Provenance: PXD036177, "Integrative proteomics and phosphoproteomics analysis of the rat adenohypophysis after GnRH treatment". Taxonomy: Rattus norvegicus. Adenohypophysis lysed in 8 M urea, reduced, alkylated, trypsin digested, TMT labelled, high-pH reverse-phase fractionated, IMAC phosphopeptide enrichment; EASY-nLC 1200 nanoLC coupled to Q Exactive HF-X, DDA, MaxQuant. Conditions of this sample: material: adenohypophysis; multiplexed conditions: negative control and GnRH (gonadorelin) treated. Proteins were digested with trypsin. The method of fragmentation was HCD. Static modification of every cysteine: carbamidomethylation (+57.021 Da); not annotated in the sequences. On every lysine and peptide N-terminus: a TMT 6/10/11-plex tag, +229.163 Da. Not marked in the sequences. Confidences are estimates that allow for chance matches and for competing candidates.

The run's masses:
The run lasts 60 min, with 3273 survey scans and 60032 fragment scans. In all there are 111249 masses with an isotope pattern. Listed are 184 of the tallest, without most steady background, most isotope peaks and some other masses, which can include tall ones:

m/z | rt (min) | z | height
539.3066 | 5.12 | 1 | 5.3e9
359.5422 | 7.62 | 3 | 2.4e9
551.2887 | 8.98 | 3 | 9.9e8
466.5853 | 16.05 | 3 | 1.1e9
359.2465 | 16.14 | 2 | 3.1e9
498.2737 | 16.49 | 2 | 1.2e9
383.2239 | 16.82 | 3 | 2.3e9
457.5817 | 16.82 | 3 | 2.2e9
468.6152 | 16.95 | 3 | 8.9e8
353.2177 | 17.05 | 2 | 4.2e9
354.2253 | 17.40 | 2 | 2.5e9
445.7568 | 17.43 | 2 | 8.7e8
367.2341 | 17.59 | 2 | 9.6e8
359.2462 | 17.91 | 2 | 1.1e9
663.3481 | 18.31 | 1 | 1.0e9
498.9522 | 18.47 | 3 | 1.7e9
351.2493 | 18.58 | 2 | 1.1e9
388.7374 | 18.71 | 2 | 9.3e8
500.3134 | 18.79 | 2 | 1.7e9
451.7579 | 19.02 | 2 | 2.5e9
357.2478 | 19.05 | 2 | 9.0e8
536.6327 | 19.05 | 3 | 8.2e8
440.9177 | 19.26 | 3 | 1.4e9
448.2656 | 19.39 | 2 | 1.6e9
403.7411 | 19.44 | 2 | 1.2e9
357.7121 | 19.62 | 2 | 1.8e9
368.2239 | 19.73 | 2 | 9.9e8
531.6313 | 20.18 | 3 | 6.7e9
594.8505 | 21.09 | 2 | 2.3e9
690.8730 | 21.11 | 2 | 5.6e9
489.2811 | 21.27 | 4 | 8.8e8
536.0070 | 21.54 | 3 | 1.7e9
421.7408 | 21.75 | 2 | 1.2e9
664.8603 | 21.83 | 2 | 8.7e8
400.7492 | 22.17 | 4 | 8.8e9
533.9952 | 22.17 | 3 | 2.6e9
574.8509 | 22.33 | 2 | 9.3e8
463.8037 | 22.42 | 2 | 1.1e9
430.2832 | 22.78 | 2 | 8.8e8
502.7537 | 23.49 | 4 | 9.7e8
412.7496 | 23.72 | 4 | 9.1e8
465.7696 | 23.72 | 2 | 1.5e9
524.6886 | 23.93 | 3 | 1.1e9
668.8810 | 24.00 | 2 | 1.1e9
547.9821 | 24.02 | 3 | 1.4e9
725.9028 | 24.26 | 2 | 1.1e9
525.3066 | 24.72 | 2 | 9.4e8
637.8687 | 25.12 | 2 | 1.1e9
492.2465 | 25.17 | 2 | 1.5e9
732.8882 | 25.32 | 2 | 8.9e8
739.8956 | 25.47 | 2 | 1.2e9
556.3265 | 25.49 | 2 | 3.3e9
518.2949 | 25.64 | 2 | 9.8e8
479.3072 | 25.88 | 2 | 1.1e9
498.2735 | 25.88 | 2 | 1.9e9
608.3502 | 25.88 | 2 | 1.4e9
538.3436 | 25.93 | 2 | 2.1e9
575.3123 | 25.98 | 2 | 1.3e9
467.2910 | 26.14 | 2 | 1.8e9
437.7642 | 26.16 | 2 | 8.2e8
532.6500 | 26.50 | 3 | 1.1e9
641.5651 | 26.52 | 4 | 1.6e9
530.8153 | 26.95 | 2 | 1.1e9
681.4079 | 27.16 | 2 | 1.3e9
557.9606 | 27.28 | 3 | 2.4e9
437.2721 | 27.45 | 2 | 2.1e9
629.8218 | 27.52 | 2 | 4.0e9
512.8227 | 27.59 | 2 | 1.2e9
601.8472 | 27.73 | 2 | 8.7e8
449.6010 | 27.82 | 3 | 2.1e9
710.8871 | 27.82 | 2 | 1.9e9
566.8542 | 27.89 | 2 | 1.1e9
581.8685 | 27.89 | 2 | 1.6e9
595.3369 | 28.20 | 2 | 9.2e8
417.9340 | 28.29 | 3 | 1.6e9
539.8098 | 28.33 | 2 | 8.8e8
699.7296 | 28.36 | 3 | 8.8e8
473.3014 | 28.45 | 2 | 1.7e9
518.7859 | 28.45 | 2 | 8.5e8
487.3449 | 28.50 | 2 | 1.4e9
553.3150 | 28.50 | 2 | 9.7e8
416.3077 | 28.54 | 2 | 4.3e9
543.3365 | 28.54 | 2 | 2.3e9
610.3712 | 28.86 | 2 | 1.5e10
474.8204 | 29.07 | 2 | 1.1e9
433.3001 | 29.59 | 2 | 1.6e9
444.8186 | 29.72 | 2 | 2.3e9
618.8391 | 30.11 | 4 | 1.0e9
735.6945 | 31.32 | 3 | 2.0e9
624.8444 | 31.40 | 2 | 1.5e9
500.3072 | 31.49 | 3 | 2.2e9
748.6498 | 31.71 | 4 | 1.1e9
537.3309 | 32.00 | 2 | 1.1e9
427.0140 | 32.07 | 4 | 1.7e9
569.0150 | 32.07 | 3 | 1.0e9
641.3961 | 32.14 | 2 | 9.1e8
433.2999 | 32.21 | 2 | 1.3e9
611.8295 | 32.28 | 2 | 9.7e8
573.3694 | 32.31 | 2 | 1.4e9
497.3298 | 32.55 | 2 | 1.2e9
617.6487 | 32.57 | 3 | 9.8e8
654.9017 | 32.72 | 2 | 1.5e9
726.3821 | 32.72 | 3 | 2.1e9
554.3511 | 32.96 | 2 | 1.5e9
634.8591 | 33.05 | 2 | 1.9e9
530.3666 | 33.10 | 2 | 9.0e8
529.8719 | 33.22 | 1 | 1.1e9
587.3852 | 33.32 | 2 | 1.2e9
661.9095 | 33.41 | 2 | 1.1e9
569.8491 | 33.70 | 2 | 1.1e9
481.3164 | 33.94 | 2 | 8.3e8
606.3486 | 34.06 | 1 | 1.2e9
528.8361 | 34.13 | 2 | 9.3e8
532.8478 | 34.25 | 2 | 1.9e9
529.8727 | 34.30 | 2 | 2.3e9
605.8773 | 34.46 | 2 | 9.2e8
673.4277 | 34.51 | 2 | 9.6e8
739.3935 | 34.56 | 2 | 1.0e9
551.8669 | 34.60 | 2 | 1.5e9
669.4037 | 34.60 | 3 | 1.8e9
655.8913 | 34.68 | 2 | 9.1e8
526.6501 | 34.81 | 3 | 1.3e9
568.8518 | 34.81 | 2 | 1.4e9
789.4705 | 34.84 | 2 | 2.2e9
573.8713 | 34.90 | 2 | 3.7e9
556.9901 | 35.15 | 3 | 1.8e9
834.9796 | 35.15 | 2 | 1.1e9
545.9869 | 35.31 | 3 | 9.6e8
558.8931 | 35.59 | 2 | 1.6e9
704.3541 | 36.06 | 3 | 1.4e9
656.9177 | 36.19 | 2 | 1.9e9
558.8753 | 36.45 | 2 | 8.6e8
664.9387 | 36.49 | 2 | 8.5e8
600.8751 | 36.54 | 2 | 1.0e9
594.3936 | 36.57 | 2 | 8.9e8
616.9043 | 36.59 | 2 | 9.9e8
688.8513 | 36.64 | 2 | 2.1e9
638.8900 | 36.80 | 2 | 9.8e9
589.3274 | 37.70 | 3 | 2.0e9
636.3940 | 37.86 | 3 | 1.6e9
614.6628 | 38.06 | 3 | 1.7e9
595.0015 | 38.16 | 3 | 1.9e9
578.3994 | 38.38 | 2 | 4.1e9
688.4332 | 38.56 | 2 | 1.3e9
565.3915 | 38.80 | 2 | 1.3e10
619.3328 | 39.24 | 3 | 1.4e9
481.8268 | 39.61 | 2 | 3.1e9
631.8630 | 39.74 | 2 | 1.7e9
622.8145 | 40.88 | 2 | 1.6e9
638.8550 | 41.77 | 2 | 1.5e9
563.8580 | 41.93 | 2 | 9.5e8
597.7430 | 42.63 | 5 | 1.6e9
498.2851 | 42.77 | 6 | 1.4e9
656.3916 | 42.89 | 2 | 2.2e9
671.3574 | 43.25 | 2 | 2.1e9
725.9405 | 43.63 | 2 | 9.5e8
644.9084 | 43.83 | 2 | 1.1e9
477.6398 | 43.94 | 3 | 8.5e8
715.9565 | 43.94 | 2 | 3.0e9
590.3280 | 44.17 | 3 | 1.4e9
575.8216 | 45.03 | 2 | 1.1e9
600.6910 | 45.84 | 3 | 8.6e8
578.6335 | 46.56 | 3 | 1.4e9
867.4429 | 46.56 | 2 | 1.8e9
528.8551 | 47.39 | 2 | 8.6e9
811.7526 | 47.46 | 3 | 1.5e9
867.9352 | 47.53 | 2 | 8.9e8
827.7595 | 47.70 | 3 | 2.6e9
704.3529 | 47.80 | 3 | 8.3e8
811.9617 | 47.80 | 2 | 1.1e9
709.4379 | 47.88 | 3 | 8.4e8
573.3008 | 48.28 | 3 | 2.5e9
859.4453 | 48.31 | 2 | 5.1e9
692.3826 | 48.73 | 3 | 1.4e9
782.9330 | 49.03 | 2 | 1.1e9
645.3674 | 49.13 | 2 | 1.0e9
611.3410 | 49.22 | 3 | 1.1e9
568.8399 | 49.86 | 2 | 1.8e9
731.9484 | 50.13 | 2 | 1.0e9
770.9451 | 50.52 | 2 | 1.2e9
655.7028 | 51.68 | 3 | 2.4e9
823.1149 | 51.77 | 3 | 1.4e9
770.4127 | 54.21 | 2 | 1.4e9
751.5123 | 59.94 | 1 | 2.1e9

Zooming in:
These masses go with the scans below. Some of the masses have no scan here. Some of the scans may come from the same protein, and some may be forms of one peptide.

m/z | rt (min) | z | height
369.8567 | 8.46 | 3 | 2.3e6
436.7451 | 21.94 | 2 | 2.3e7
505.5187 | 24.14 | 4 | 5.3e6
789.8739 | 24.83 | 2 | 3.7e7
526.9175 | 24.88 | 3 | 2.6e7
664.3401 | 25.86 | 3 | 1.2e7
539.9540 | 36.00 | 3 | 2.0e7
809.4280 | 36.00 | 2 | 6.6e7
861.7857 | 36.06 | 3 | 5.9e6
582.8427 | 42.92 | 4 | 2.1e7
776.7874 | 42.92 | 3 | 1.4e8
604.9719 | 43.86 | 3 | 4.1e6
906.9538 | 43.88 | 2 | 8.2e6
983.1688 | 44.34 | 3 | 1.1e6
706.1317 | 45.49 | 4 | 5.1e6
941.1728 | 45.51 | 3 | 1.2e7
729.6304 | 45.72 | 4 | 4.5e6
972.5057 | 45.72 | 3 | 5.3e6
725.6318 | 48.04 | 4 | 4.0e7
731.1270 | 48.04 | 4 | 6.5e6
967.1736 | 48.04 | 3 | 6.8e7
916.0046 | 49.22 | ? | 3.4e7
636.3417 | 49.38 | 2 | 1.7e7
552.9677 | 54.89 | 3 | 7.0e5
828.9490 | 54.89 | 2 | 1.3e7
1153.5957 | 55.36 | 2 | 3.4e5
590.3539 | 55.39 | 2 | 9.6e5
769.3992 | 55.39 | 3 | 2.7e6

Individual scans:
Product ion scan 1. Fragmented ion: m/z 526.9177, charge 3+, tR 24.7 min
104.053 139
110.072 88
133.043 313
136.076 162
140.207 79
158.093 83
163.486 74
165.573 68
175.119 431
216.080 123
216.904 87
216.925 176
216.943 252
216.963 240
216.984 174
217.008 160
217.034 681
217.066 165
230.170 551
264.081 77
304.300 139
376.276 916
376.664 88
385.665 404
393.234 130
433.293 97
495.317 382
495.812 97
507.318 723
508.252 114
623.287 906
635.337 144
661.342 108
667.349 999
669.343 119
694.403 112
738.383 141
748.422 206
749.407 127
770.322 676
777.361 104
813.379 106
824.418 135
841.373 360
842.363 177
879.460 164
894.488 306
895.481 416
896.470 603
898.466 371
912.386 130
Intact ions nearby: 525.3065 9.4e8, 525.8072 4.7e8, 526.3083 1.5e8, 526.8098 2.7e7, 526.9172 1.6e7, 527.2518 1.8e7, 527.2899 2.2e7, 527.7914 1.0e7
Peptide: YDDM[Oxidation]AACMK
Reliability: 0.99
Source protein: 14-3-3 protein zeta/delta (Ywhaz, P63102)
Peak assignments:
y1: 376.276
y2: 507.318
y3: 667.349
y4: 738.383
b1: 393.234
b2: 508.252
b3: 623.287
b4: 770.322
b5: 841.373
b6: 912.386
b5-CH4SO: 777.361
immonium M: 104.053
immonium C(cam): 133.043
immonium Y: 136.076
whole tag: 230.170

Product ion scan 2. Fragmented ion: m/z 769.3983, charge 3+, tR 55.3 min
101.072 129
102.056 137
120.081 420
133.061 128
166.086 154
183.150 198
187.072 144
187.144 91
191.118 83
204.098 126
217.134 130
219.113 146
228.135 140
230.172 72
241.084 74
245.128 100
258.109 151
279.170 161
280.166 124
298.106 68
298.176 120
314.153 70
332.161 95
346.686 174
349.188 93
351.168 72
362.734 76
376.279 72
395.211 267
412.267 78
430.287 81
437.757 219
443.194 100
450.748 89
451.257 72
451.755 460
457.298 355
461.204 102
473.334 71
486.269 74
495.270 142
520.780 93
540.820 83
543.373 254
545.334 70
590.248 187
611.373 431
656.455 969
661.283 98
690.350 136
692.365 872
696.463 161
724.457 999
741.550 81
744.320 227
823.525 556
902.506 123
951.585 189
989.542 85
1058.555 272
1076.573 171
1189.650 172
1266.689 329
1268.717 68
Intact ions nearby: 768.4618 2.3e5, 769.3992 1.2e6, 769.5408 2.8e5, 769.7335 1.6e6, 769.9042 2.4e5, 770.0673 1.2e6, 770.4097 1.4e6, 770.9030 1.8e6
Peptide: NLPGLVQEGEPFSEEATLF
Reliability: 0.99
Source protein: Staphylococcal nuclease domain-containing protein 1 (Snd1, Q66X93)
Peak assignments:
y1: 166.086
y2: 279.170
y4: 451.257
b2: 457.298
b4: 611.373
b5: 724.457
b6: 823.525
b7: 951.585
b10: 1266.689
a5: 696.463
internal PFS-H2O: 314.153
internal PFS: 332.161
internal EPFS: 461.204
internal PFSEE: 590.248
internal PFSEEA: 661.283
immonium Q: 101.072
immonium E: 102.056
immonium F: 120.081
whole tag: 230.172

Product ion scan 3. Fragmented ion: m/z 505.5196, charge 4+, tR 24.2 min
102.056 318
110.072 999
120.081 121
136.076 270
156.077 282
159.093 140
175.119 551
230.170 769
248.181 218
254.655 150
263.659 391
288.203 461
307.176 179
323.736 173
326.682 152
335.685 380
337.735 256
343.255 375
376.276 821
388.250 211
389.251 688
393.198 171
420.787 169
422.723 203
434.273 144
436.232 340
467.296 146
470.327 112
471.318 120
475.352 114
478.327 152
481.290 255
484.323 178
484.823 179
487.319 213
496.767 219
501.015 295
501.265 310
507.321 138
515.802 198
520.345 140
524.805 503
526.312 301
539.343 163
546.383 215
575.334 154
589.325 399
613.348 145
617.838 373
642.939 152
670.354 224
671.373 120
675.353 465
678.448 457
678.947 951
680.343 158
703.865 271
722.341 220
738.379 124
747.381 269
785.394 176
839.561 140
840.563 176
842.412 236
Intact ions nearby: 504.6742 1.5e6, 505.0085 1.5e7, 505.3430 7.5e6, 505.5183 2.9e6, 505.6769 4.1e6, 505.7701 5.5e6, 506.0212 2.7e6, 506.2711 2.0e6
Peptide: KGMWSEGN[Deamidated]GSHTIR
Reliability: 0.99
Source protein: Staphylococcal nuclease domain-containing protein 1 (Snd1, Q66X93)
Peak assignments:
y1: 175.119
y2: 288.203
y3: 389.251
y4: 526.312
y4++: 263.659
y5: 613.348
y5++: 307.176
y6++: 335.685
y7: 785.394
y7++: 393.198
y8: 842.412
b3++: 388.250
b4++: 481.290
b5++: 524.805
b6++: 589.325
b7++: 617.838
b8++: 675.353
b9++: 703.865
b10++: 747.381
y4-H2O++: 254.655
y6-H2O++: 326.682
b5-H2O++: 515.802
b10-H2O++: 738.379
prec-H2O++++: 501.015
prec-NH3++++: 501.265
immonium E: 102.056
immonium H: 110.072
immonium W: 159.093
whole tag: 230.170

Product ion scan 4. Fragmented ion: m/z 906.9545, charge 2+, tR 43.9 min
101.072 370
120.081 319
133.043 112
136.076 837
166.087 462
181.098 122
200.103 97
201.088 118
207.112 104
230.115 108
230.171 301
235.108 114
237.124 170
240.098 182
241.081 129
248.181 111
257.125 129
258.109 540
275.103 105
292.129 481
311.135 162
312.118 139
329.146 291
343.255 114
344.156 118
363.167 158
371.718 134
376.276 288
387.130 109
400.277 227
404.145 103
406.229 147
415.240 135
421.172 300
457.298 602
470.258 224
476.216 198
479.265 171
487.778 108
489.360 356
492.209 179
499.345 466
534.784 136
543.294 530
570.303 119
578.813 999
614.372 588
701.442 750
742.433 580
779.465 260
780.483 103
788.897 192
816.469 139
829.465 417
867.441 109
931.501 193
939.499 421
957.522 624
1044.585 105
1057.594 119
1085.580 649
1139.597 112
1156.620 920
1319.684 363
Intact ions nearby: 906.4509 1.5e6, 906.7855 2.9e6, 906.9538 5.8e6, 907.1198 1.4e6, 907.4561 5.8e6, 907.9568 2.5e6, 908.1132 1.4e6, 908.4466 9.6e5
Peptide: GIVDQSQQAYQEAF
Reliability: 0.99
Source protein: 14-3-3 protein zeta/delta (Ywhaz, P63102)
Peak assignments:
y1: 166.087
y2: 237.124
b2: 400.277
b3: 499.345
b4: 614.372
b5: 742.433
b6: 829.465
b7: 957.522
b8: 1085.580
b9: 1156.620
b10: 1319.684
y4-H2O: 476.216
b9-NH3: 1139.597
internal QA: 200.103
internal EA: 201.088
internal AY-CO: 207.112
internal QE-CO: 230.115
internal AY: 235.108
internal QE-H2O: 240.098
internal QQ: 257.125
internal QE: 258.109
internal YQ: 292.129
internal QEA-H2O: 311.135
internal QEA: 329.146
internal QSQ: 344.156
internal QAY: 363.167
internal YQE: 421.172
internal AYQE: 492.209
immonium Q: 101.072
immonium F: 120.081
immonium Y: 136.076
whole tag: 230.171

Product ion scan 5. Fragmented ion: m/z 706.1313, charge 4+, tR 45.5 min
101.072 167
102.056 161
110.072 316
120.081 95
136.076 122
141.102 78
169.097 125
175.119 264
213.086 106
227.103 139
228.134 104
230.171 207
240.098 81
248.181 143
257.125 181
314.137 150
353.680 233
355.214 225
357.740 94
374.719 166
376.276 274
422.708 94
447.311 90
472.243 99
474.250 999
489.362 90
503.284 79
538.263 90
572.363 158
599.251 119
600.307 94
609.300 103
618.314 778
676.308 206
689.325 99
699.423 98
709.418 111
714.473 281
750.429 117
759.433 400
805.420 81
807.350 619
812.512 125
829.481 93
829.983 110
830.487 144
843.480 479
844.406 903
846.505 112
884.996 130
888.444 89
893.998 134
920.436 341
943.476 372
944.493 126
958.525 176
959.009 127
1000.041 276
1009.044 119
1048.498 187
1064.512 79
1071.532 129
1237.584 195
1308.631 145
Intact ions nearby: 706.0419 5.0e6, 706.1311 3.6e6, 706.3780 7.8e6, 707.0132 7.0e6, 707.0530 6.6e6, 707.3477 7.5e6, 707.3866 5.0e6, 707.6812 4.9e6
Peptide: VSVTVDYIRPASPATETVPAFSER
Reliability: 0.90
Source protein: Staphylococcal nuclease domain-containing protein 1 (Snd1, Q66X93)
Peak assignments:
y1: 175.119
y4: 538.263
y5: 609.300
y6++: 353.680
y7: 805.420
b6: 830.487
b12++: 759.433
b14++: 843.480
b15++: 893.998
b16++: 958.525
b17++: 1009.044
y6-NH3: 689.325
b12-H2O++: 750.429
b15-H2O++: 884.996
b17-H2O++: 1000.041
immonium E: 102.056
immonium F: 120.081
immonium Y: 136.076
whole tag: 230.171
Probable co-eluting peptide: AMADPEVQQIMSDPAMR, 3+, precursor 707.01. Ions: y4 474.250, b3 503.284, b4 618.314, y6 676.308, y7 807.350, b6 844.406, y8 920.436, b7 943.476, y9 1048.498, b8 1071.532

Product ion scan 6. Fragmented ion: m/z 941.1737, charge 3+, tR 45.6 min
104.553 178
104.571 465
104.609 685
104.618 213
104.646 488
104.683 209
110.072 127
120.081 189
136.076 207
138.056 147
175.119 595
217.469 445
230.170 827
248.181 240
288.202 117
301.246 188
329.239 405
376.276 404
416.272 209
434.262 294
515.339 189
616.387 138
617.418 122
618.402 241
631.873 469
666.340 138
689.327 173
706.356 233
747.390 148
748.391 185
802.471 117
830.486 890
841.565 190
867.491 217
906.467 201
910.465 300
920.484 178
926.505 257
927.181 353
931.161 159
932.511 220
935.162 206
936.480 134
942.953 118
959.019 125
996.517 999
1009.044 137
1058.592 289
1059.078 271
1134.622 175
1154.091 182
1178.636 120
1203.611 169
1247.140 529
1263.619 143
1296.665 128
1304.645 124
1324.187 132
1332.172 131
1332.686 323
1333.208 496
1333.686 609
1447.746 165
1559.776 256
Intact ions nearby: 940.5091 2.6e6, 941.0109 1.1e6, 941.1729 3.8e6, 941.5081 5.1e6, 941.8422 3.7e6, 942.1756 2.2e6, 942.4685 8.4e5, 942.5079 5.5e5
The same neutral mass as scan 5, in a different charge state and at about the same time. The peaks in common include that scan's b6, b17++ and y1.
Peptide: VSVTVDYIRPASPATETVPAFSER
Reliability: 0.90
Source protein: Staphylococcal nuclease domain-containing protein 1 (Snd1, Q66X93)
Peak assignments:
y1: 175.119
y6: 706.356
y8: 906.467
y12: 1304.645
y15: 1559.776
y18++: 996.517
y21++: 1154.091
y22++: 1203.611
y23++: 1247.140
b1: 329.239
b2: 416.272
b3: 515.339
b4: 616.387
b6: 830.486
b9++: 631.873
b17++: 1009.044
b18++: 1058.592
b23++: 1324.187
y6-NH3: 689.327
a1: 301.246
prec-H2O+++: 935.162
immonium F: 120.081
immonium Y: 136.076
whole tag: 230.170

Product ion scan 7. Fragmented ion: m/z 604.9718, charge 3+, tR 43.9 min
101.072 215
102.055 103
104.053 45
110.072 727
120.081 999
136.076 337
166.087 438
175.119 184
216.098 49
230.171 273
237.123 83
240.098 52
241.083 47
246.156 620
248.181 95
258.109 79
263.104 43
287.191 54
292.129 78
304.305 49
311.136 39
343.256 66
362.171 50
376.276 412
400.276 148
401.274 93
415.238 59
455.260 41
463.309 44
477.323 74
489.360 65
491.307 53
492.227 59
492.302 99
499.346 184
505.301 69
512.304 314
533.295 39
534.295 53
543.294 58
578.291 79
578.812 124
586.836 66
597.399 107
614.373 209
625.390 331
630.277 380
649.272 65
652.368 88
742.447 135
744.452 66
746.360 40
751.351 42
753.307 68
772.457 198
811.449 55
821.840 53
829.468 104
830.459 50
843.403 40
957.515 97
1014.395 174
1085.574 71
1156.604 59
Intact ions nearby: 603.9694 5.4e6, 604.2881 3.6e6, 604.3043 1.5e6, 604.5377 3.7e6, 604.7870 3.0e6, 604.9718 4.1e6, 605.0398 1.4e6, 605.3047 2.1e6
The same neutral mass as scan 4, in a different charge state and at about the same time. The peaks in common include scan 4's b3, b4, b6, b7, b8, b9, y1 and y2.
Peptide: GIVDQSQQAYQEAF
Reliability: 0.99
Source protein: 14-3-3 protein zeta/delta (Ywhaz, P63102)
Peak assignments:
y1: 166.087
y2: 237.123
b1: 287.191
b2: 400.276
b3: 499.346
b4: 614.373
b6: 829.468
b7: 957.515
b8: 1085.574
b9: 1156.604
b6-H2O: 811.449
immonium Q: 101.072
immonium E: 102.055
immonium F: 120.081
immonium Y: 136.076
whole tag: 230.171

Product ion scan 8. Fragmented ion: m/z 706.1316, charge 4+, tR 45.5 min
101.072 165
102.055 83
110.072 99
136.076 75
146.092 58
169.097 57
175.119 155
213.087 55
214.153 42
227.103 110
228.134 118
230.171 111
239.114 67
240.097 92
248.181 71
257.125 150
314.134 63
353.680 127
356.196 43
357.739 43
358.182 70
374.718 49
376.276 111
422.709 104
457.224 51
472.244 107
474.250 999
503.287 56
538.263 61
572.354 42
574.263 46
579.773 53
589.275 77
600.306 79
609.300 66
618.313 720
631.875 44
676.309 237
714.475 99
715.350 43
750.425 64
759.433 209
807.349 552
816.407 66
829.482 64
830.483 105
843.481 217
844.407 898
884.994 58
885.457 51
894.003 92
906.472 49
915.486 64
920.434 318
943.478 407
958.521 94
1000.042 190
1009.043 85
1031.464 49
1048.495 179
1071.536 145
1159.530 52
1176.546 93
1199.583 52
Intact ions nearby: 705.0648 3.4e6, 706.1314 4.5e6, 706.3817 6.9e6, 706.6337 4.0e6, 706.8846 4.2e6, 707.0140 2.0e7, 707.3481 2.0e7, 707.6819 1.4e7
Same precursor as scan 5 and at about the same time. Recurring here: scan 5's b14++, b15++, b16++, b17++, y1, y4, y5 and y6++.
Peptide: VSVTVDYIRPASPATETVPAFSER
Reliability: 0.90
Source protein: Staphylococcal nuclease domain-containing protein 1 (Snd1, Q66X93)
Peak assignments:
y1: 175.119
y4: 538.263
y5: 609.300
y6++: 353.680
y8: 906.472
b6: 830.483
b9++: 631.875
b12++: 759.433
b14++: 843.481
b15++: 894.003
b16++: 958.521
b17++: 1009.043
b12-H2O++: 750.425
b15-H2O++: 884.994
b17-H2O++: 1000.042
immonium E: 102.055
immonium Y: 136.076
whole tag: 230.171
Probable co-eluting peptide: AMADPEVQQIMSDPAMR, 3+, precursor 707.01. Ions: y4 474.250, b3 503.287, y5 589.275, b4 618.313, y6 676.309, y7 807.349, b6 844.407, y8 920.434, b7 943.478, y9 1048.495, b8 1071.536, y10 1176.546

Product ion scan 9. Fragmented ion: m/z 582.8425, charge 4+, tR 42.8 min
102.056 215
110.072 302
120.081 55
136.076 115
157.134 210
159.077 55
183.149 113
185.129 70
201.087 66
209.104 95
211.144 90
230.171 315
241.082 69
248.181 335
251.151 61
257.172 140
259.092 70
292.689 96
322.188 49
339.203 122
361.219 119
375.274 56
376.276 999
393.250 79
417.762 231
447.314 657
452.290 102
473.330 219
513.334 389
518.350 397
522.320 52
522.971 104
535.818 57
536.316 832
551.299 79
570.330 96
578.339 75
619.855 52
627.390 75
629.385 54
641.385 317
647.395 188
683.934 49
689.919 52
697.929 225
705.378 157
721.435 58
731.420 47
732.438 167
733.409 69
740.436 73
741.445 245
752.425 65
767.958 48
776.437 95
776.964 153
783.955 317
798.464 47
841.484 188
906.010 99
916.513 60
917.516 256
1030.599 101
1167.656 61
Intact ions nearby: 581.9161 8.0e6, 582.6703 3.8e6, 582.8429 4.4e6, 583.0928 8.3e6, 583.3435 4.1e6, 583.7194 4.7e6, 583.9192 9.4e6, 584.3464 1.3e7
Peptide: SAYYKPLLSAEEAAK
Reliability: 0.99
Source protein: Staphylococcal nuclease domain-containing protein 1 (Snd1, Q66X93)
Peak assignments:
y1: 376.276
y2: 447.314
y3: 518.350
y4: 647.395
y5: 776.437
b3: 551.299
b5++: 536.316
b7++: 641.385
b8++: 697.929
b9++: 741.445
b10++: 776.964
b11++: 841.484
b12++: 906.010
y4-H2O: 629.385
b9-H2O++: 732.438
b10-H2O++: 767.958
prec-H2O++++: 578.339
internal SA: 159.077
internal PL-CO: 183.149
internal AE: 201.087
internal PL: 211.144
internal EE-H2O: 241.082
internal EE: 259.092
immonium E: 102.056
immonium Y: 136.076
whole tag: 230.171

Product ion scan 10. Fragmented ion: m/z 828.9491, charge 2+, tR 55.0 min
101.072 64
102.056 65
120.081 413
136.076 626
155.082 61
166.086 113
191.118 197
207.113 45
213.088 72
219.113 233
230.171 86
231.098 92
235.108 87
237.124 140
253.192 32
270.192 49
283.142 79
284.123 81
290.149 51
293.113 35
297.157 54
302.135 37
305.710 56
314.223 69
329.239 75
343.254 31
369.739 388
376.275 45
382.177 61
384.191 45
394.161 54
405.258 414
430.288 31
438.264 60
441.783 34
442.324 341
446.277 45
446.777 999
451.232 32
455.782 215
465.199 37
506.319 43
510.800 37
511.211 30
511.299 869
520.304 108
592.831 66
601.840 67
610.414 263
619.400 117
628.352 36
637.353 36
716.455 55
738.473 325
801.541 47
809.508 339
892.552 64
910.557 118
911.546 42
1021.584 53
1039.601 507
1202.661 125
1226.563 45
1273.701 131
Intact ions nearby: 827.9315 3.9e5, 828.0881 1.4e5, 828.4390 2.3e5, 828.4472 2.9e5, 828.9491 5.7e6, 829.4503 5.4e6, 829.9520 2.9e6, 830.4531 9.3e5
Peptide: VLPAQATEYAFAF
Reliability: 0.99
Source protein: Staphylococcal nuclease domain-containing protein 1 (Snd1, Q66X93)
Peak assignments:
y1: 166.086
y2: 237.124
y3: 384.191
b1: 329.239
b2: 442.324
b4: 610.414
b5: 738.473
b6: 809.508
b7: 910.557
b8: 1039.601
b9: 1202.661
b10: 1273.701
y2-H2O: 219.113
b7-H2O: 892.552
b8-H2O: 1021.584
internal ATE-H2O: 284.123
internal AFA: 290.149
internal PAQ: 297.157
internal ATE: 302.135
internal YAF: 382.177
internal TEY: 394.161
internal ATEY: 465.199
immonium Q: 101.072
immonium E: 102.056
immonium F: 120.081
immonium Y: 136.076
whole tag: 230.171

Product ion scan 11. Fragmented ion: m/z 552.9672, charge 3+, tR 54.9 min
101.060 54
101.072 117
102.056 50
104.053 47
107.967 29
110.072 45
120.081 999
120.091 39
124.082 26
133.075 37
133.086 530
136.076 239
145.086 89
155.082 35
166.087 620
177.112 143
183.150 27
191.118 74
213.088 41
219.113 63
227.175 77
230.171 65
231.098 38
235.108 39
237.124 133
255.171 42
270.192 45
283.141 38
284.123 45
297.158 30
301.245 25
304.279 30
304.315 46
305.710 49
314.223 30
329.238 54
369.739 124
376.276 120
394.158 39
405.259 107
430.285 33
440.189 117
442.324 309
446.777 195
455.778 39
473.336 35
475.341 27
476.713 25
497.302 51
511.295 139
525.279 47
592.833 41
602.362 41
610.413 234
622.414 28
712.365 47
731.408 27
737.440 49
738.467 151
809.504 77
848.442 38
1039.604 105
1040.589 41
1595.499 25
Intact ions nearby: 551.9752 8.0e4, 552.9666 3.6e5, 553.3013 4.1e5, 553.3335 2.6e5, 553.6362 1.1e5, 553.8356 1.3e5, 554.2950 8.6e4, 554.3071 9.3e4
Same neutral mass as scan 10, at another charge and at about the same time. The peaks in common include scan 10's b1, b2, b4, b5, b6, b8, y1 and y2.
Peptide: VLPAQATEYAFAF
Reliability: 0.99
Source protein: Staphylococcal nuclease domain-containing protein 1 (Snd1, Q66X93)
Peak assignments:
y1: 166.087
y2: 237.124
b1: 329.238
b2: 442.324
b4: 610.413
b5: 738.467
b6: 809.504
b8: 1039.604
y2-H2O: 219.113
a1: 301.245
internal TE-H2O: 213.088
internal TE: 231.098
internal YA: 235.108
internal PAQ: 297.158
internal TEY: 394.158
immonium Q: 101.072
immonium E: 102.056
immonium F: 120.081
immonium Y: 136.076
whole tag: 230.171

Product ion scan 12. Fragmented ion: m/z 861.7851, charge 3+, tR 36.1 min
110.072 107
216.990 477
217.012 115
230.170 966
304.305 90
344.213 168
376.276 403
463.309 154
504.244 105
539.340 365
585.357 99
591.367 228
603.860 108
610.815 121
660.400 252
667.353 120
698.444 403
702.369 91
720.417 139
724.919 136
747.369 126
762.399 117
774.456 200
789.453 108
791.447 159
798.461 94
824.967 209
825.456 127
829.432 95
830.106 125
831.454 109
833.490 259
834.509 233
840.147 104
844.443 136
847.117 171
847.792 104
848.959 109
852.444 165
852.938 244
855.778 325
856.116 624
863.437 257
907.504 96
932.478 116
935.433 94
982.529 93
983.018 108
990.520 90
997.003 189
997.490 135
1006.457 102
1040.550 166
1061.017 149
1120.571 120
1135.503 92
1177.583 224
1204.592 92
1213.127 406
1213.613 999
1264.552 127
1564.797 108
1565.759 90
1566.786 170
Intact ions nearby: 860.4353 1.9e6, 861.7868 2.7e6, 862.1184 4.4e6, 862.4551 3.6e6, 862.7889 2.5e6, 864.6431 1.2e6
Peptide: NCTCGLAEELEKEQSK
Reliability: 0.99
Source protein: Anamorsin (Ciapin1, Q5XID1)
Peak assignments:
y1: 376.276
y2: 463.309
y3: 591.367
y4: 720.417
y5++: 539.340
y6++: 603.860
y7++: 660.400
y8++: 724.919
y9++: 789.453
y10++: 824.967
y14++: 1040.550
y15++: 1120.571
b1: 344.213
b2: 504.244
b6: 935.433
b7: 1006.457
b8: 1135.503
b9: 1264.552
b12++: 932.478
b13++: 997.003
b14++: 1061.017
prec-H2O+++: 855.778
prec-NH3+++: 856.116
whole tag: 230.170

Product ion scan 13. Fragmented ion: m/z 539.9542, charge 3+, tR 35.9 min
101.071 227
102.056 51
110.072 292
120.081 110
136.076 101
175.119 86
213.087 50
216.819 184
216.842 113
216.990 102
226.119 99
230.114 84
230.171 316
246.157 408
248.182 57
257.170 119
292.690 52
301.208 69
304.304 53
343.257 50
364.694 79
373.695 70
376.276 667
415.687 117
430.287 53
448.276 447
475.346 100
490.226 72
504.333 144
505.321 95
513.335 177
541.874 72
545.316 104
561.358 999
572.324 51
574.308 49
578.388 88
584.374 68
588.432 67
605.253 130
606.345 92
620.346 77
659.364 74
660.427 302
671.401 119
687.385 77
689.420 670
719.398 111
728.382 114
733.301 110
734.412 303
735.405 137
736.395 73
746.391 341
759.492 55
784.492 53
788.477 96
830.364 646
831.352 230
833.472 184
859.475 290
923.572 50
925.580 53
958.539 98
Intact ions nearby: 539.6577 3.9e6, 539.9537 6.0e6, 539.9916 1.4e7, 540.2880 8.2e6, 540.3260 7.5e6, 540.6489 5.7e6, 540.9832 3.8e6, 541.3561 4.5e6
Peptide: AFIQVPQDEDAR
Reliability: 0.99
Source protein: Staphylococcal nuclease domain-containing protein 1 (Snd1, Q66X93)
Peak assignments:
y1: 175.119
y2: 246.157
y4: 490.226
y5: 605.253
y7: 830.364
y7++: 415.687
b1: 301.208
b2: 448.276
b3: 561.358
b4: 689.420
b4-H2O: 671.401
immonium Q: 101.071
immonium E: 102.056
immonium F: 120.081
whole tag: 230.171

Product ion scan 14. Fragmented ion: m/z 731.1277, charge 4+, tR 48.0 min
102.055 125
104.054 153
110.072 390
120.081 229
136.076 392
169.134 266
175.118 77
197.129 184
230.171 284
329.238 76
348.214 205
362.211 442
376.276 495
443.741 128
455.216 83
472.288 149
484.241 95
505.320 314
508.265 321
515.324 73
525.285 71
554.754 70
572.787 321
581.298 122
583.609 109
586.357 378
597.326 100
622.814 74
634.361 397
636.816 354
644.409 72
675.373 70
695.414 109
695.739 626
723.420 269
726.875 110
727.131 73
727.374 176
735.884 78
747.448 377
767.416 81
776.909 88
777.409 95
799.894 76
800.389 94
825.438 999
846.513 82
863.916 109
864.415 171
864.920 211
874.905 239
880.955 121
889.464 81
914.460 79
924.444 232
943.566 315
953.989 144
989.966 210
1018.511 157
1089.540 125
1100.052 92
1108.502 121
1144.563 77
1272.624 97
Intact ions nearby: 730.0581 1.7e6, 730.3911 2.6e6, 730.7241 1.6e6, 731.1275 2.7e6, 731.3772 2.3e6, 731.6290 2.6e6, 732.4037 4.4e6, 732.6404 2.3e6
Peptide: VWAHYEEQPVEEVMPVLEEK plus a sodium ion in place of a proton (+21.982 Da), site not determined
Reliability: 0.90
Source protein: Staphylococcal nuclease domain-containing protein 1 (Snd1, Q66X93)
Peak assignments:
y1: 376.276
y2: 505.320
y3: 634.361
y4: 747.448
y5: 846.513
y6: 943.566
y6++: 472.288
y10++: 727.374
y11++: 776.909
y12++: 825.438
y13++: 889.464
y14++: 953.989
y15++: 1018.511
y16++: 1100.052
b1: 329.238
b2: 515.324
b3: 586.357
b4: 723.420
b4++: 362.211
b5++: 443.741
b6++: 508.265
b7: 1144.563
b7++: 572.787
b8: 1272.624
b8++: 636.816
b12++: 874.905
b13++: 924.444
b14++: 989.966
y13-NH3++: 880.955
prec-NH3++++: 726.875
internal PV-CO: 169.134
internal PV: 197.129
immonium E: 102.055
immonium M: 104.054
immonium H: 110.072
immonium Y: 136.076
whole tag: 230.171
prec-NH3++++ iso1: 727.131
y11++ iso1: 777.409

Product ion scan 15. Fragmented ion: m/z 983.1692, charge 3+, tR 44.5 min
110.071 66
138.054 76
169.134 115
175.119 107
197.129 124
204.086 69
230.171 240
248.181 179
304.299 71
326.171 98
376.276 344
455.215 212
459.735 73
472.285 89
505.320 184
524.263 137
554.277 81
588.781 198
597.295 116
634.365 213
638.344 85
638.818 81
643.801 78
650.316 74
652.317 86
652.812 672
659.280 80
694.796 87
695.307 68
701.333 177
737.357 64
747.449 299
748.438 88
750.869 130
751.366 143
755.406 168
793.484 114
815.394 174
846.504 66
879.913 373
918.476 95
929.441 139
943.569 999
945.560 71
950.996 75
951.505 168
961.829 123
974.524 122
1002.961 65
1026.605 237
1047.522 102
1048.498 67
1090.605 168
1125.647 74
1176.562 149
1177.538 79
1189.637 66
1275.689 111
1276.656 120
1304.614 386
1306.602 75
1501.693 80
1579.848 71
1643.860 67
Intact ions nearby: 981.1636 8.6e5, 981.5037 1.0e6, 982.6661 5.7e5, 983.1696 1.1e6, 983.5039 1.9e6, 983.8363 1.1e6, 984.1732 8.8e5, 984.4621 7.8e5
Compared with scan 14, the neutral mass is about 26.00 Da heavier. The peaks in common include scan 14's y1, y2, y3, y4, y5, y6 and y6++. Shifted by that mass, divided by the ion's charge: scan 14's b14++ to 1002.961.
Peptide: VW[Dioxidation]AHYEEQPVEEVM[Oxidation]PVLEEK
Reliability: 0.85
Source protein: Staphylococcal nuclease domain-containing protein 1 (Snd1, Q66X93)
Peak assignments:
y1: 376.276
y2: 505.320
y3: 634.365
y4: 747.449
y5: 846.504
y6: 943.569
y6++: 472.285
y7: 1090.605
y12: 1643.860
y14++: 950.996
b4: 755.406
b5: 918.476
b5++: 459.735
b6: 1047.522
b6++: 524.263
b7: 1176.562
b7++: 588.781
b8: 1304.614
b8++: 652.812
b9++: 701.333
b10++: 750.869
b11++: 815.394
b12++: 879.913
b13++: 929.441
b14++: 1002.961
y7-CH4SO: 1026.605
b8-H2O++: 643.801
prec-CH4SO+++: 961.829
internal PV-CO: 169.134
internal PV: 197.129
internal PVE: 326.171
internal PVEE: 455.215
immonium H: 110.071
whole tag: 230.171
b10++ iso1: 751.366
y14++ iso1: 951.505

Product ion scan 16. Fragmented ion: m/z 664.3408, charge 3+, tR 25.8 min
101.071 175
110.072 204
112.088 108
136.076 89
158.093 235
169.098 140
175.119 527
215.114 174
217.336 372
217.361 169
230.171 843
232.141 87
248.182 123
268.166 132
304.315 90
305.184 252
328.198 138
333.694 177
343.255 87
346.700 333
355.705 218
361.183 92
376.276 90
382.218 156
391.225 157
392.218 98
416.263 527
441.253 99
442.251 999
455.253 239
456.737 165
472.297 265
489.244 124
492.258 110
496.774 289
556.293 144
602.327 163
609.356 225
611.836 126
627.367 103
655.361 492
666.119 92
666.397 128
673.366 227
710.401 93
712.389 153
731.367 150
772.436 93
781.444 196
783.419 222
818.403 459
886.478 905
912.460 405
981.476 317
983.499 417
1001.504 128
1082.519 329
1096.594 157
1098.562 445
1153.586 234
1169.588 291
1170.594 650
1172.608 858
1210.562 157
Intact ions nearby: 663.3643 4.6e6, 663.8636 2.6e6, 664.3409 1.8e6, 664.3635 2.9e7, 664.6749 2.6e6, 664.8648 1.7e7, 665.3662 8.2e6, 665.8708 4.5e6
Peptide: LEHTAQTYSELQGER
Reliability: 0.99
Source protein: E3 ubiquitin-protein ligase UBR5 (Ubr5, Q62671)
Peak assignments:
y1: 175.119
y3: 361.183
y4: 489.244
y5: 602.327
y6: 731.367
y7: 818.403
y8: 981.476
y9: 1082.519
y10: 1210.562
b1: 343.255
b2: 472.297
b3: 609.356
b3++: 305.184
b4: 710.401
b4++: 355.705
b5: 781.444
b5++: 391.225
b6++: 455.253
y1-NH3: 158.093
b4-H2O++: 346.700
b5-H2O++: 382.218
b7-H2O++: 496.774
immonium Q: 101.071
immonium H: 110.072
immonium R-NH3: 112.088
immonium Y: 136.076
whole tag: 230.171

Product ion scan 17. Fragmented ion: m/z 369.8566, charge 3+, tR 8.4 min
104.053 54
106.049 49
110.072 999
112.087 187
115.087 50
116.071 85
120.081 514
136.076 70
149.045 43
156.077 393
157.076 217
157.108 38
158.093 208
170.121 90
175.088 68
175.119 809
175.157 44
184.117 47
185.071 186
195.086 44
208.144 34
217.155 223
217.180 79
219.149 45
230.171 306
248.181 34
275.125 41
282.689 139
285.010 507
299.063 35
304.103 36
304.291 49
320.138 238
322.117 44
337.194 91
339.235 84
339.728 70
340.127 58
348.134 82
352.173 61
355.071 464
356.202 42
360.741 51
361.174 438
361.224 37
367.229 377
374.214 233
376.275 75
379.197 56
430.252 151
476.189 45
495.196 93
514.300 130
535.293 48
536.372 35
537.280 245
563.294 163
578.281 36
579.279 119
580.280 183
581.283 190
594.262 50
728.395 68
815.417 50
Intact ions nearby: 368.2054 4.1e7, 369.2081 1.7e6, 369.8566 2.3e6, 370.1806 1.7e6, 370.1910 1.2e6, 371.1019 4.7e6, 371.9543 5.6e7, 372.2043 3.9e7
Peptide: HFVDSHH
Reliability: 0.98
Source protein: Staphylococcal nuclease domain-containing protein 1 (Snd1, Q66X93)
Peak assignments:
y1: 156.077
y4: 495.196
y5: 594.262
b1: 367.229
b1++: 184.117
b2: 514.300
b4: 728.395
b5: 815.417
y2-H2O: 275.125
a1: 339.235
internal DSH-H2O: 322.117
internal DSH: 340.127
immonium H: 110.072
immonium F: 120.081
whole tag: 230.171

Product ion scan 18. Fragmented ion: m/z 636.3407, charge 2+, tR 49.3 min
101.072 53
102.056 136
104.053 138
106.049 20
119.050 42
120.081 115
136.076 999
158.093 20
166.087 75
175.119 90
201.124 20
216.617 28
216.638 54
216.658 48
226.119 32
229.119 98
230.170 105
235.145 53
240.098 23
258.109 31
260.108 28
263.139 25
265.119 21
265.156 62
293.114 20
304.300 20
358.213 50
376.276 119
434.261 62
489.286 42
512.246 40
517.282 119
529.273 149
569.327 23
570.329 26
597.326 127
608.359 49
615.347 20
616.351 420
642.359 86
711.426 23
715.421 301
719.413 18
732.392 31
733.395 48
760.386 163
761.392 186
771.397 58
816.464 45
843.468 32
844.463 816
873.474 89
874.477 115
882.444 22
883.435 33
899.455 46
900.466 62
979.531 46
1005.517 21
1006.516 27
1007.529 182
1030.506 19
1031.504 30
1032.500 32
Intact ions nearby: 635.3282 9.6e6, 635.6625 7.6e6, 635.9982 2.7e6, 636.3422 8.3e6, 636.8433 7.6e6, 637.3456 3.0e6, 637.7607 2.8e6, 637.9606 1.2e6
Peptide: SEAVVEYVF
Reliability: 0.99
Source protein: Staphylococcal nuclease domain-containing protein 1 (Snd1, Q66X93)
Peak assignments:
y1: 166.087
y2: 265.156
b3: 517.282
b4: 616.351
b5: 715.421
b6: 844.463
b7: 1007.529
a3: 489.286
a6: 816.464
a7: 979.531
internal VE-CO: 201.124
internal VE: 229.119
internal YV-CO: 235.145
internal YV: 263.139
internal EY-CO: 265.119
internal EY: 293.114
immonium E: 102.056
immonium F: 120.081
immonium Y: 136.076
whole tag: 230.170

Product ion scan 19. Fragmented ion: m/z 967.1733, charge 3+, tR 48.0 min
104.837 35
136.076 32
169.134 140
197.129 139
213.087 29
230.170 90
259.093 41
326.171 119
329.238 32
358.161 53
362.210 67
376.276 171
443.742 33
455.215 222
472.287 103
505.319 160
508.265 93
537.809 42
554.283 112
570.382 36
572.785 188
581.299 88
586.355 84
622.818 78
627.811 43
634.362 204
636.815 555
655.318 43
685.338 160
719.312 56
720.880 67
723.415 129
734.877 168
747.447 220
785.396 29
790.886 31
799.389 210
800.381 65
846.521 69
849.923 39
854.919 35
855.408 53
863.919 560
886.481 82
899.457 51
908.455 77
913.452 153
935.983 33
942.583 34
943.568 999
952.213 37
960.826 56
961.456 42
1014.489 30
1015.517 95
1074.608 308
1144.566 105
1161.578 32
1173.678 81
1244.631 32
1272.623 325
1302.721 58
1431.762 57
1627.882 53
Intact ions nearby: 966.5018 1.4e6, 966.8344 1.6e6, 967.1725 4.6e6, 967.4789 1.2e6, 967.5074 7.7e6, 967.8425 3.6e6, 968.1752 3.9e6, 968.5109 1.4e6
Against scan 14, the neutral mass is about 21.98 Da lighter. Recurring here: scan 14's b8++, y1, y2, y3, y4, y5, y6 and y6++. Shifted by that mass, divided by the ion's charge: scan 14's b12++ to 863.919, b13++ to 913.452.
Peptide: VWAHYEEQPVEEVMPVLEEK
Reliability: 0.99
Source protein: Staphylococcal nuclease domain-containing protein 1 (Snd1, Q66X93)
Peak assignments:
y1: 376.276
y2: 505.319
y3: 634.362
y4: 747.447
y5: 846.521
y6: 943.568
y6++: 472.287
y7: 1074.608
y7++: 537.809
y8: 1173.678
y9: 1302.721
y10: 1431.762
y12: 1627.882
b1: 329.238
b3: 586.355
b4: 723.415
b4++: 362.210
b5: 886.481
b5++: 443.742
b6: 1015.517
b6++: 508.265
b7: 1144.566
b7++: 572.785
b8: 1272.623
b8++: 636.815
b9++: 685.338
b10++: 734.877
b12++: 863.919
b13++: 913.452
b8-H2O++: 627.811
b11-NH3++: 790.886
b12-H2O++: 854.919
b12-NH3++: 855.408
a8: 1244.631
internal PV-CO: 169.134
internal PV: 197.129
internal EE: 259.093
internal PVE: 326.171
internal VEE: 358.161
internal PVEE: 455.215
internal PVEEV: 554.283
immonium Y: 136.076
whole tag: 230.170

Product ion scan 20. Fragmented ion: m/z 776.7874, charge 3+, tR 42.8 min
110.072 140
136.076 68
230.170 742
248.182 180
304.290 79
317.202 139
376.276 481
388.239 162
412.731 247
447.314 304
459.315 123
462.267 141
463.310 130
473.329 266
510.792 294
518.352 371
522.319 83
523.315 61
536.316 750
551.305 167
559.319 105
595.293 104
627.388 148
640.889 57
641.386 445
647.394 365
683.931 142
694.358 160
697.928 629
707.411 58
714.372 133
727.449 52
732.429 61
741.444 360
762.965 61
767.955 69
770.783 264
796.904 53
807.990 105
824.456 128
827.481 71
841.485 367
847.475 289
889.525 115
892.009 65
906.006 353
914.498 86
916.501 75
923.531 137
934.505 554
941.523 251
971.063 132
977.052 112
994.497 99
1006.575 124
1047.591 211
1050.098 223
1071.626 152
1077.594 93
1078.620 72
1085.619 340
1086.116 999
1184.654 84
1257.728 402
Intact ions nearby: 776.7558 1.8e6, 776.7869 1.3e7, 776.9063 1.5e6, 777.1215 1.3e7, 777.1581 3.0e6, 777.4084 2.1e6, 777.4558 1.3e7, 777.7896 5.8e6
The same neutral mass as scan 9, at another charge and at about the same time. Shared peaks include that scan's b8++, b9++, b11++, b12++, y1, y2, y3 and y4.
Peptide: SAYYKPLLSAEEAAK
Reliability: 0.99
Source protein: Staphylococcal nuclease domain-containing protein 1 (Snd1, Q66X93)
Peak assignments:
y1: 376.276
y2: 447.314
y3: 518.352
y4: 647.394
y6: 847.475
y7: 934.505
y8: 1047.591
y10: 1257.728
y11++: 807.990
y12++: 889.525
y13++: 971.063
y14++: 1006.575
b1: 317.202
b2: 388.239
b3: 551.305
b4: 714.372
b5: 1071.626
b5++: 536.316
b7++: 641.386
b8++: 697.928
b9++: 741.444
b11++: 841.485
b12++: 906.006
b13++: 941.523
y7-H2O: 916.501
b10-H2O++: 767.955
prec-H2O+++: 770.783
immonium Y: 136.076
whole tag: 230.170

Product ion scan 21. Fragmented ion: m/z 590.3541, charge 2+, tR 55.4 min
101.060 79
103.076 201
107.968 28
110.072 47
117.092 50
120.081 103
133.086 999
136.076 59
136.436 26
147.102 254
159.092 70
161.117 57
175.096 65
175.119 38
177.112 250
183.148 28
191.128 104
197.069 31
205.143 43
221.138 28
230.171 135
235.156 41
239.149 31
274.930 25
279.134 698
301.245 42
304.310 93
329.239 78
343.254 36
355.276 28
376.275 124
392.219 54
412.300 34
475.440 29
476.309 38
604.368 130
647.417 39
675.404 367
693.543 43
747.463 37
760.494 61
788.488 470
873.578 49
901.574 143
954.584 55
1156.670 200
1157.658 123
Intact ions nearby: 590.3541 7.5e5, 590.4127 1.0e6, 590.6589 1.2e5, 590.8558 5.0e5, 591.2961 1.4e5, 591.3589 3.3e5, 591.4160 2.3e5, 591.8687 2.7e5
Peptide: VFQALLPY
Reliability: 0.99
Source protein: E3 ubiquitin-protein ligase UBR5 (Ubr5, Q62671)
Peak assignments:
y2: 279.134
y3: 392.219
b1: 329.239
b2: 476.309
b3: 604.368
b4: 675.404
b5: 788.488
b6: 901.574
a1: 301.245
a5: 760.494
a6: 873.578
immonium F: 120.081
immonium Y: 136.076
whole tag: 230.171

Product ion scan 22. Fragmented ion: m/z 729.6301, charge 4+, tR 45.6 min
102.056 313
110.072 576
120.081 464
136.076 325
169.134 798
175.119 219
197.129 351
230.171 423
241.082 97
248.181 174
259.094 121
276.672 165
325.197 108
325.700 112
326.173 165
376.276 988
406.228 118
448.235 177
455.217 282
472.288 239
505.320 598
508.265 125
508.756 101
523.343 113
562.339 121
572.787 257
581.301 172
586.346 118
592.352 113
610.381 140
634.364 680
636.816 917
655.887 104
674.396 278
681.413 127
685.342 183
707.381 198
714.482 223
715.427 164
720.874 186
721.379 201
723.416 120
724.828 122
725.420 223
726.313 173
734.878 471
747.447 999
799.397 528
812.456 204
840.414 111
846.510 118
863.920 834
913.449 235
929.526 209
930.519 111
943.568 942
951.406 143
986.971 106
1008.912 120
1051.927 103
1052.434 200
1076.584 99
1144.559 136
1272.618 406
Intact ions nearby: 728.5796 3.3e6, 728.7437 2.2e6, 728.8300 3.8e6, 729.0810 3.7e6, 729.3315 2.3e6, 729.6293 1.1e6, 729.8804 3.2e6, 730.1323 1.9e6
Against scan 19, this peptide measures about 15.99 Da heavier. Recurring here: scan 19's b13++, y1, y2, y3, y4, y5, y6 and y6++.
Peptide: VWAHYEEQPVEEVM[Oxidation]PVLEEK
Reliability: 0.99
Source protein: Staphylococcal nuclease domain-containing protein 1 (Snd1, Q66X93)
Peak assignments:
y1: 376.276
y2: 505.320
y3: 634.364
y4: 747.447
y5: 846.510
y6: 943.568
y6++: 472.288
b4: 723.416
b6++: 508.265
b7: 1144.559
b7++: 572.787
b8: 1272.618
b8++: 636.816
b9++: 685.342
b10++: 734.878
b11++: 799.397
b12++: 863.920
b13++: 913.449
b14++: 986.971
internal PV-CO: 169.134
internal PV: 197.129
internal EE-H2O: 241.082
internal EE: 259.094
internal PVE: 326.173
internal PVEE: 455.217
immonium E: 102.056
immonium H: 110.072
immonium Y: 136.076
whole tag: 230.171

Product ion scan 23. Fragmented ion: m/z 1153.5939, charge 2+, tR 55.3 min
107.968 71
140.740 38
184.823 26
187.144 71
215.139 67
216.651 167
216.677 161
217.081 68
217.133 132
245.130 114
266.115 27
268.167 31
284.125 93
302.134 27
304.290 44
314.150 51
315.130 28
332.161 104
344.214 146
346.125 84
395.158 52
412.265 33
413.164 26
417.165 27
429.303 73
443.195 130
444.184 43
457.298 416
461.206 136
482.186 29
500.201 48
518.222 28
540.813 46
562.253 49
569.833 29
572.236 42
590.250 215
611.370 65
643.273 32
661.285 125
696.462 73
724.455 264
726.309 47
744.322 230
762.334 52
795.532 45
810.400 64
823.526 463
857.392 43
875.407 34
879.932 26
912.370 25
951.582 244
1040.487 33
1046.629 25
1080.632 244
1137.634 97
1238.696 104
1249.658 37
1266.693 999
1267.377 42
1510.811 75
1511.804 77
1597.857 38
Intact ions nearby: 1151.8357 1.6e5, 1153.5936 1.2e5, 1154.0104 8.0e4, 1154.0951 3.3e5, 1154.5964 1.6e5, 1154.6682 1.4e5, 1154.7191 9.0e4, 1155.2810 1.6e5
The same neutral mass as scan 2, at another charge and at about the same time. Shared peaks include that scan's b2, b4, b5, b6, b7 and b10.
Peptide: NLPGLVQEGEPFSEEATLF
Reliability: 0.99
Source protein: Staphylococcal nuclease domain-containing protein 1 (Snd1, Q66X93)
Peak assignments:
y9: 1040.487
b1: 344.214
b2: 457.298
b4: 611.370
b5: 724.455
b6: 823.526
b7: 951.582
b8: 1080.632
b9: 1137.634
b10: 1266.693
b12: 1510.811
b13: 1597.857
b10-NH3: 1249.658
a2: 429.303
a5: 696.462
a6: 795.532
a10: 1238.696
internal TL-CO: 187.144
internal TL: 215.139
internal SE: 217.081
internal PF-CO: 217.133
internal PF: 245.130
internal GEP-H2O: 266.115
internal LPG: 268.167
internal GEP: 284.125
internal EAT: 302.134
internal PFS-H2O: 314.150
internal QEG: 315.130
internal PFS: 332.161
internal SEE: 346.125
internal EGEP: 413.164
internal SEEA: 417.165
internal EPFS: 461.206
internal PFSEE: 590.250
internal PFSEEA: 661.285
b12 iso1: 1511.804

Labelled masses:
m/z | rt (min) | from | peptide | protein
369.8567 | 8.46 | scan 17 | HFVDSHH | Snd1
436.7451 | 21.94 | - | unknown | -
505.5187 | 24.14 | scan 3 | KGMWSEGN[Deamidated]GSHTIR | Snd1
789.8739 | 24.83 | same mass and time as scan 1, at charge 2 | YDDM[Oxidation]AACMK | Ywhaz
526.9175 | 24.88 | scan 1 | YDDM[Oxidation]AACMK | Ywhaz
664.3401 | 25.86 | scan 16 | LEHTAQTYSELQGER | Ubr5
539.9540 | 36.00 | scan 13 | AFIQVPQDEDAR | Snd1
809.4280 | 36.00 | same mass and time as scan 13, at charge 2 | AFIQVPQDEDAR | Snd1
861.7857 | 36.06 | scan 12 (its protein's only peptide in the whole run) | NCTCGLAEELEKEQSK | Ciapin1 (rests on one peptide)
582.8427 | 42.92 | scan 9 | SAYYKPLLSAEEAAK | Snd1
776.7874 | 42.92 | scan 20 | SAYYKPLLSAEEAAK | Snd1
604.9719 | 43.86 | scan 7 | GIVDQSQQAYQEAF | Ywhaz
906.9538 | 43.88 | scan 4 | GIVDQSQQAYQEAF | Ywhaz
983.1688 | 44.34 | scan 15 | VW[Dioxidation]AHYEEQPVEEVM[Oxidation]PVLEEK | Snd1
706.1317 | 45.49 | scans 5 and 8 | VSVTVDYIRPASPATETVPAFSER | Snd1
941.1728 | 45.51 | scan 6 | VSVTVDYIRPASPATETVPAFSER | Snd1
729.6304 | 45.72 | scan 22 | VWAHYEEQPVEEVM[Oxidation]PVLEEK | Snd1
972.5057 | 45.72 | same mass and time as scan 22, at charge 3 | VWAHYEEQPVEEVM[Oxidation]PVLEEK | Snd1
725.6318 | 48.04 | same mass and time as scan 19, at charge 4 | VWAHYEEQPVEEVMPVLEEK | Snd1
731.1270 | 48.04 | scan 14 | VWAHYEEQPVEEVMPVLEEK + a sodium ion in place of a proton (+21.982 Da) (site open) | Snd1
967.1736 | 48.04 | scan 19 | VWAHYEEQPVEEVMPVLEEK | Snd1
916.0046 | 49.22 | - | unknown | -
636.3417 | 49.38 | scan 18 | SEAVVEYVF | Snd1
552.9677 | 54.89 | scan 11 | VLPAQATEYAFAF | Snd1
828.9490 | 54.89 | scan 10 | VLPAQATEYAFAF | Snd1
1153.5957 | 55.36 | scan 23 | NLPGLVQEGEPFSEEATLF | Snd1
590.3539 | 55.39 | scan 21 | VFQALLPY | Ubr5
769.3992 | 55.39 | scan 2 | NLPGLVQEGEPFSEEATLF | Snd1

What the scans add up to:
- Scans 1, 4 and 7: 2 peptides of 14-3-3 protein zeta/delta (Ywhaz, P63102). These scans cover residues 19-27 and 140-153 of its 245 residues.
- Scans 2, 3, 5, 6, 8, 9, 10, 11, 13, 14, 15, 17, 18, 19, 20, 22 and 23: 9 peptides of Staphylococcal nuclease domain-containing protein 1 (Snd1, Q66X93). These scans cover residues 160-173, 184-190, 414-437, 526-534, 565-583, 636-650, 656-675 and 787-809 of its 909 residues.
- Scans 16 and 21: 2 peptides of E3 ubiquitin-protein ligase UBR5 (Ubr5, Q62671). These scans cover residues 448-462 and 1452-1459 of its 2788 residues.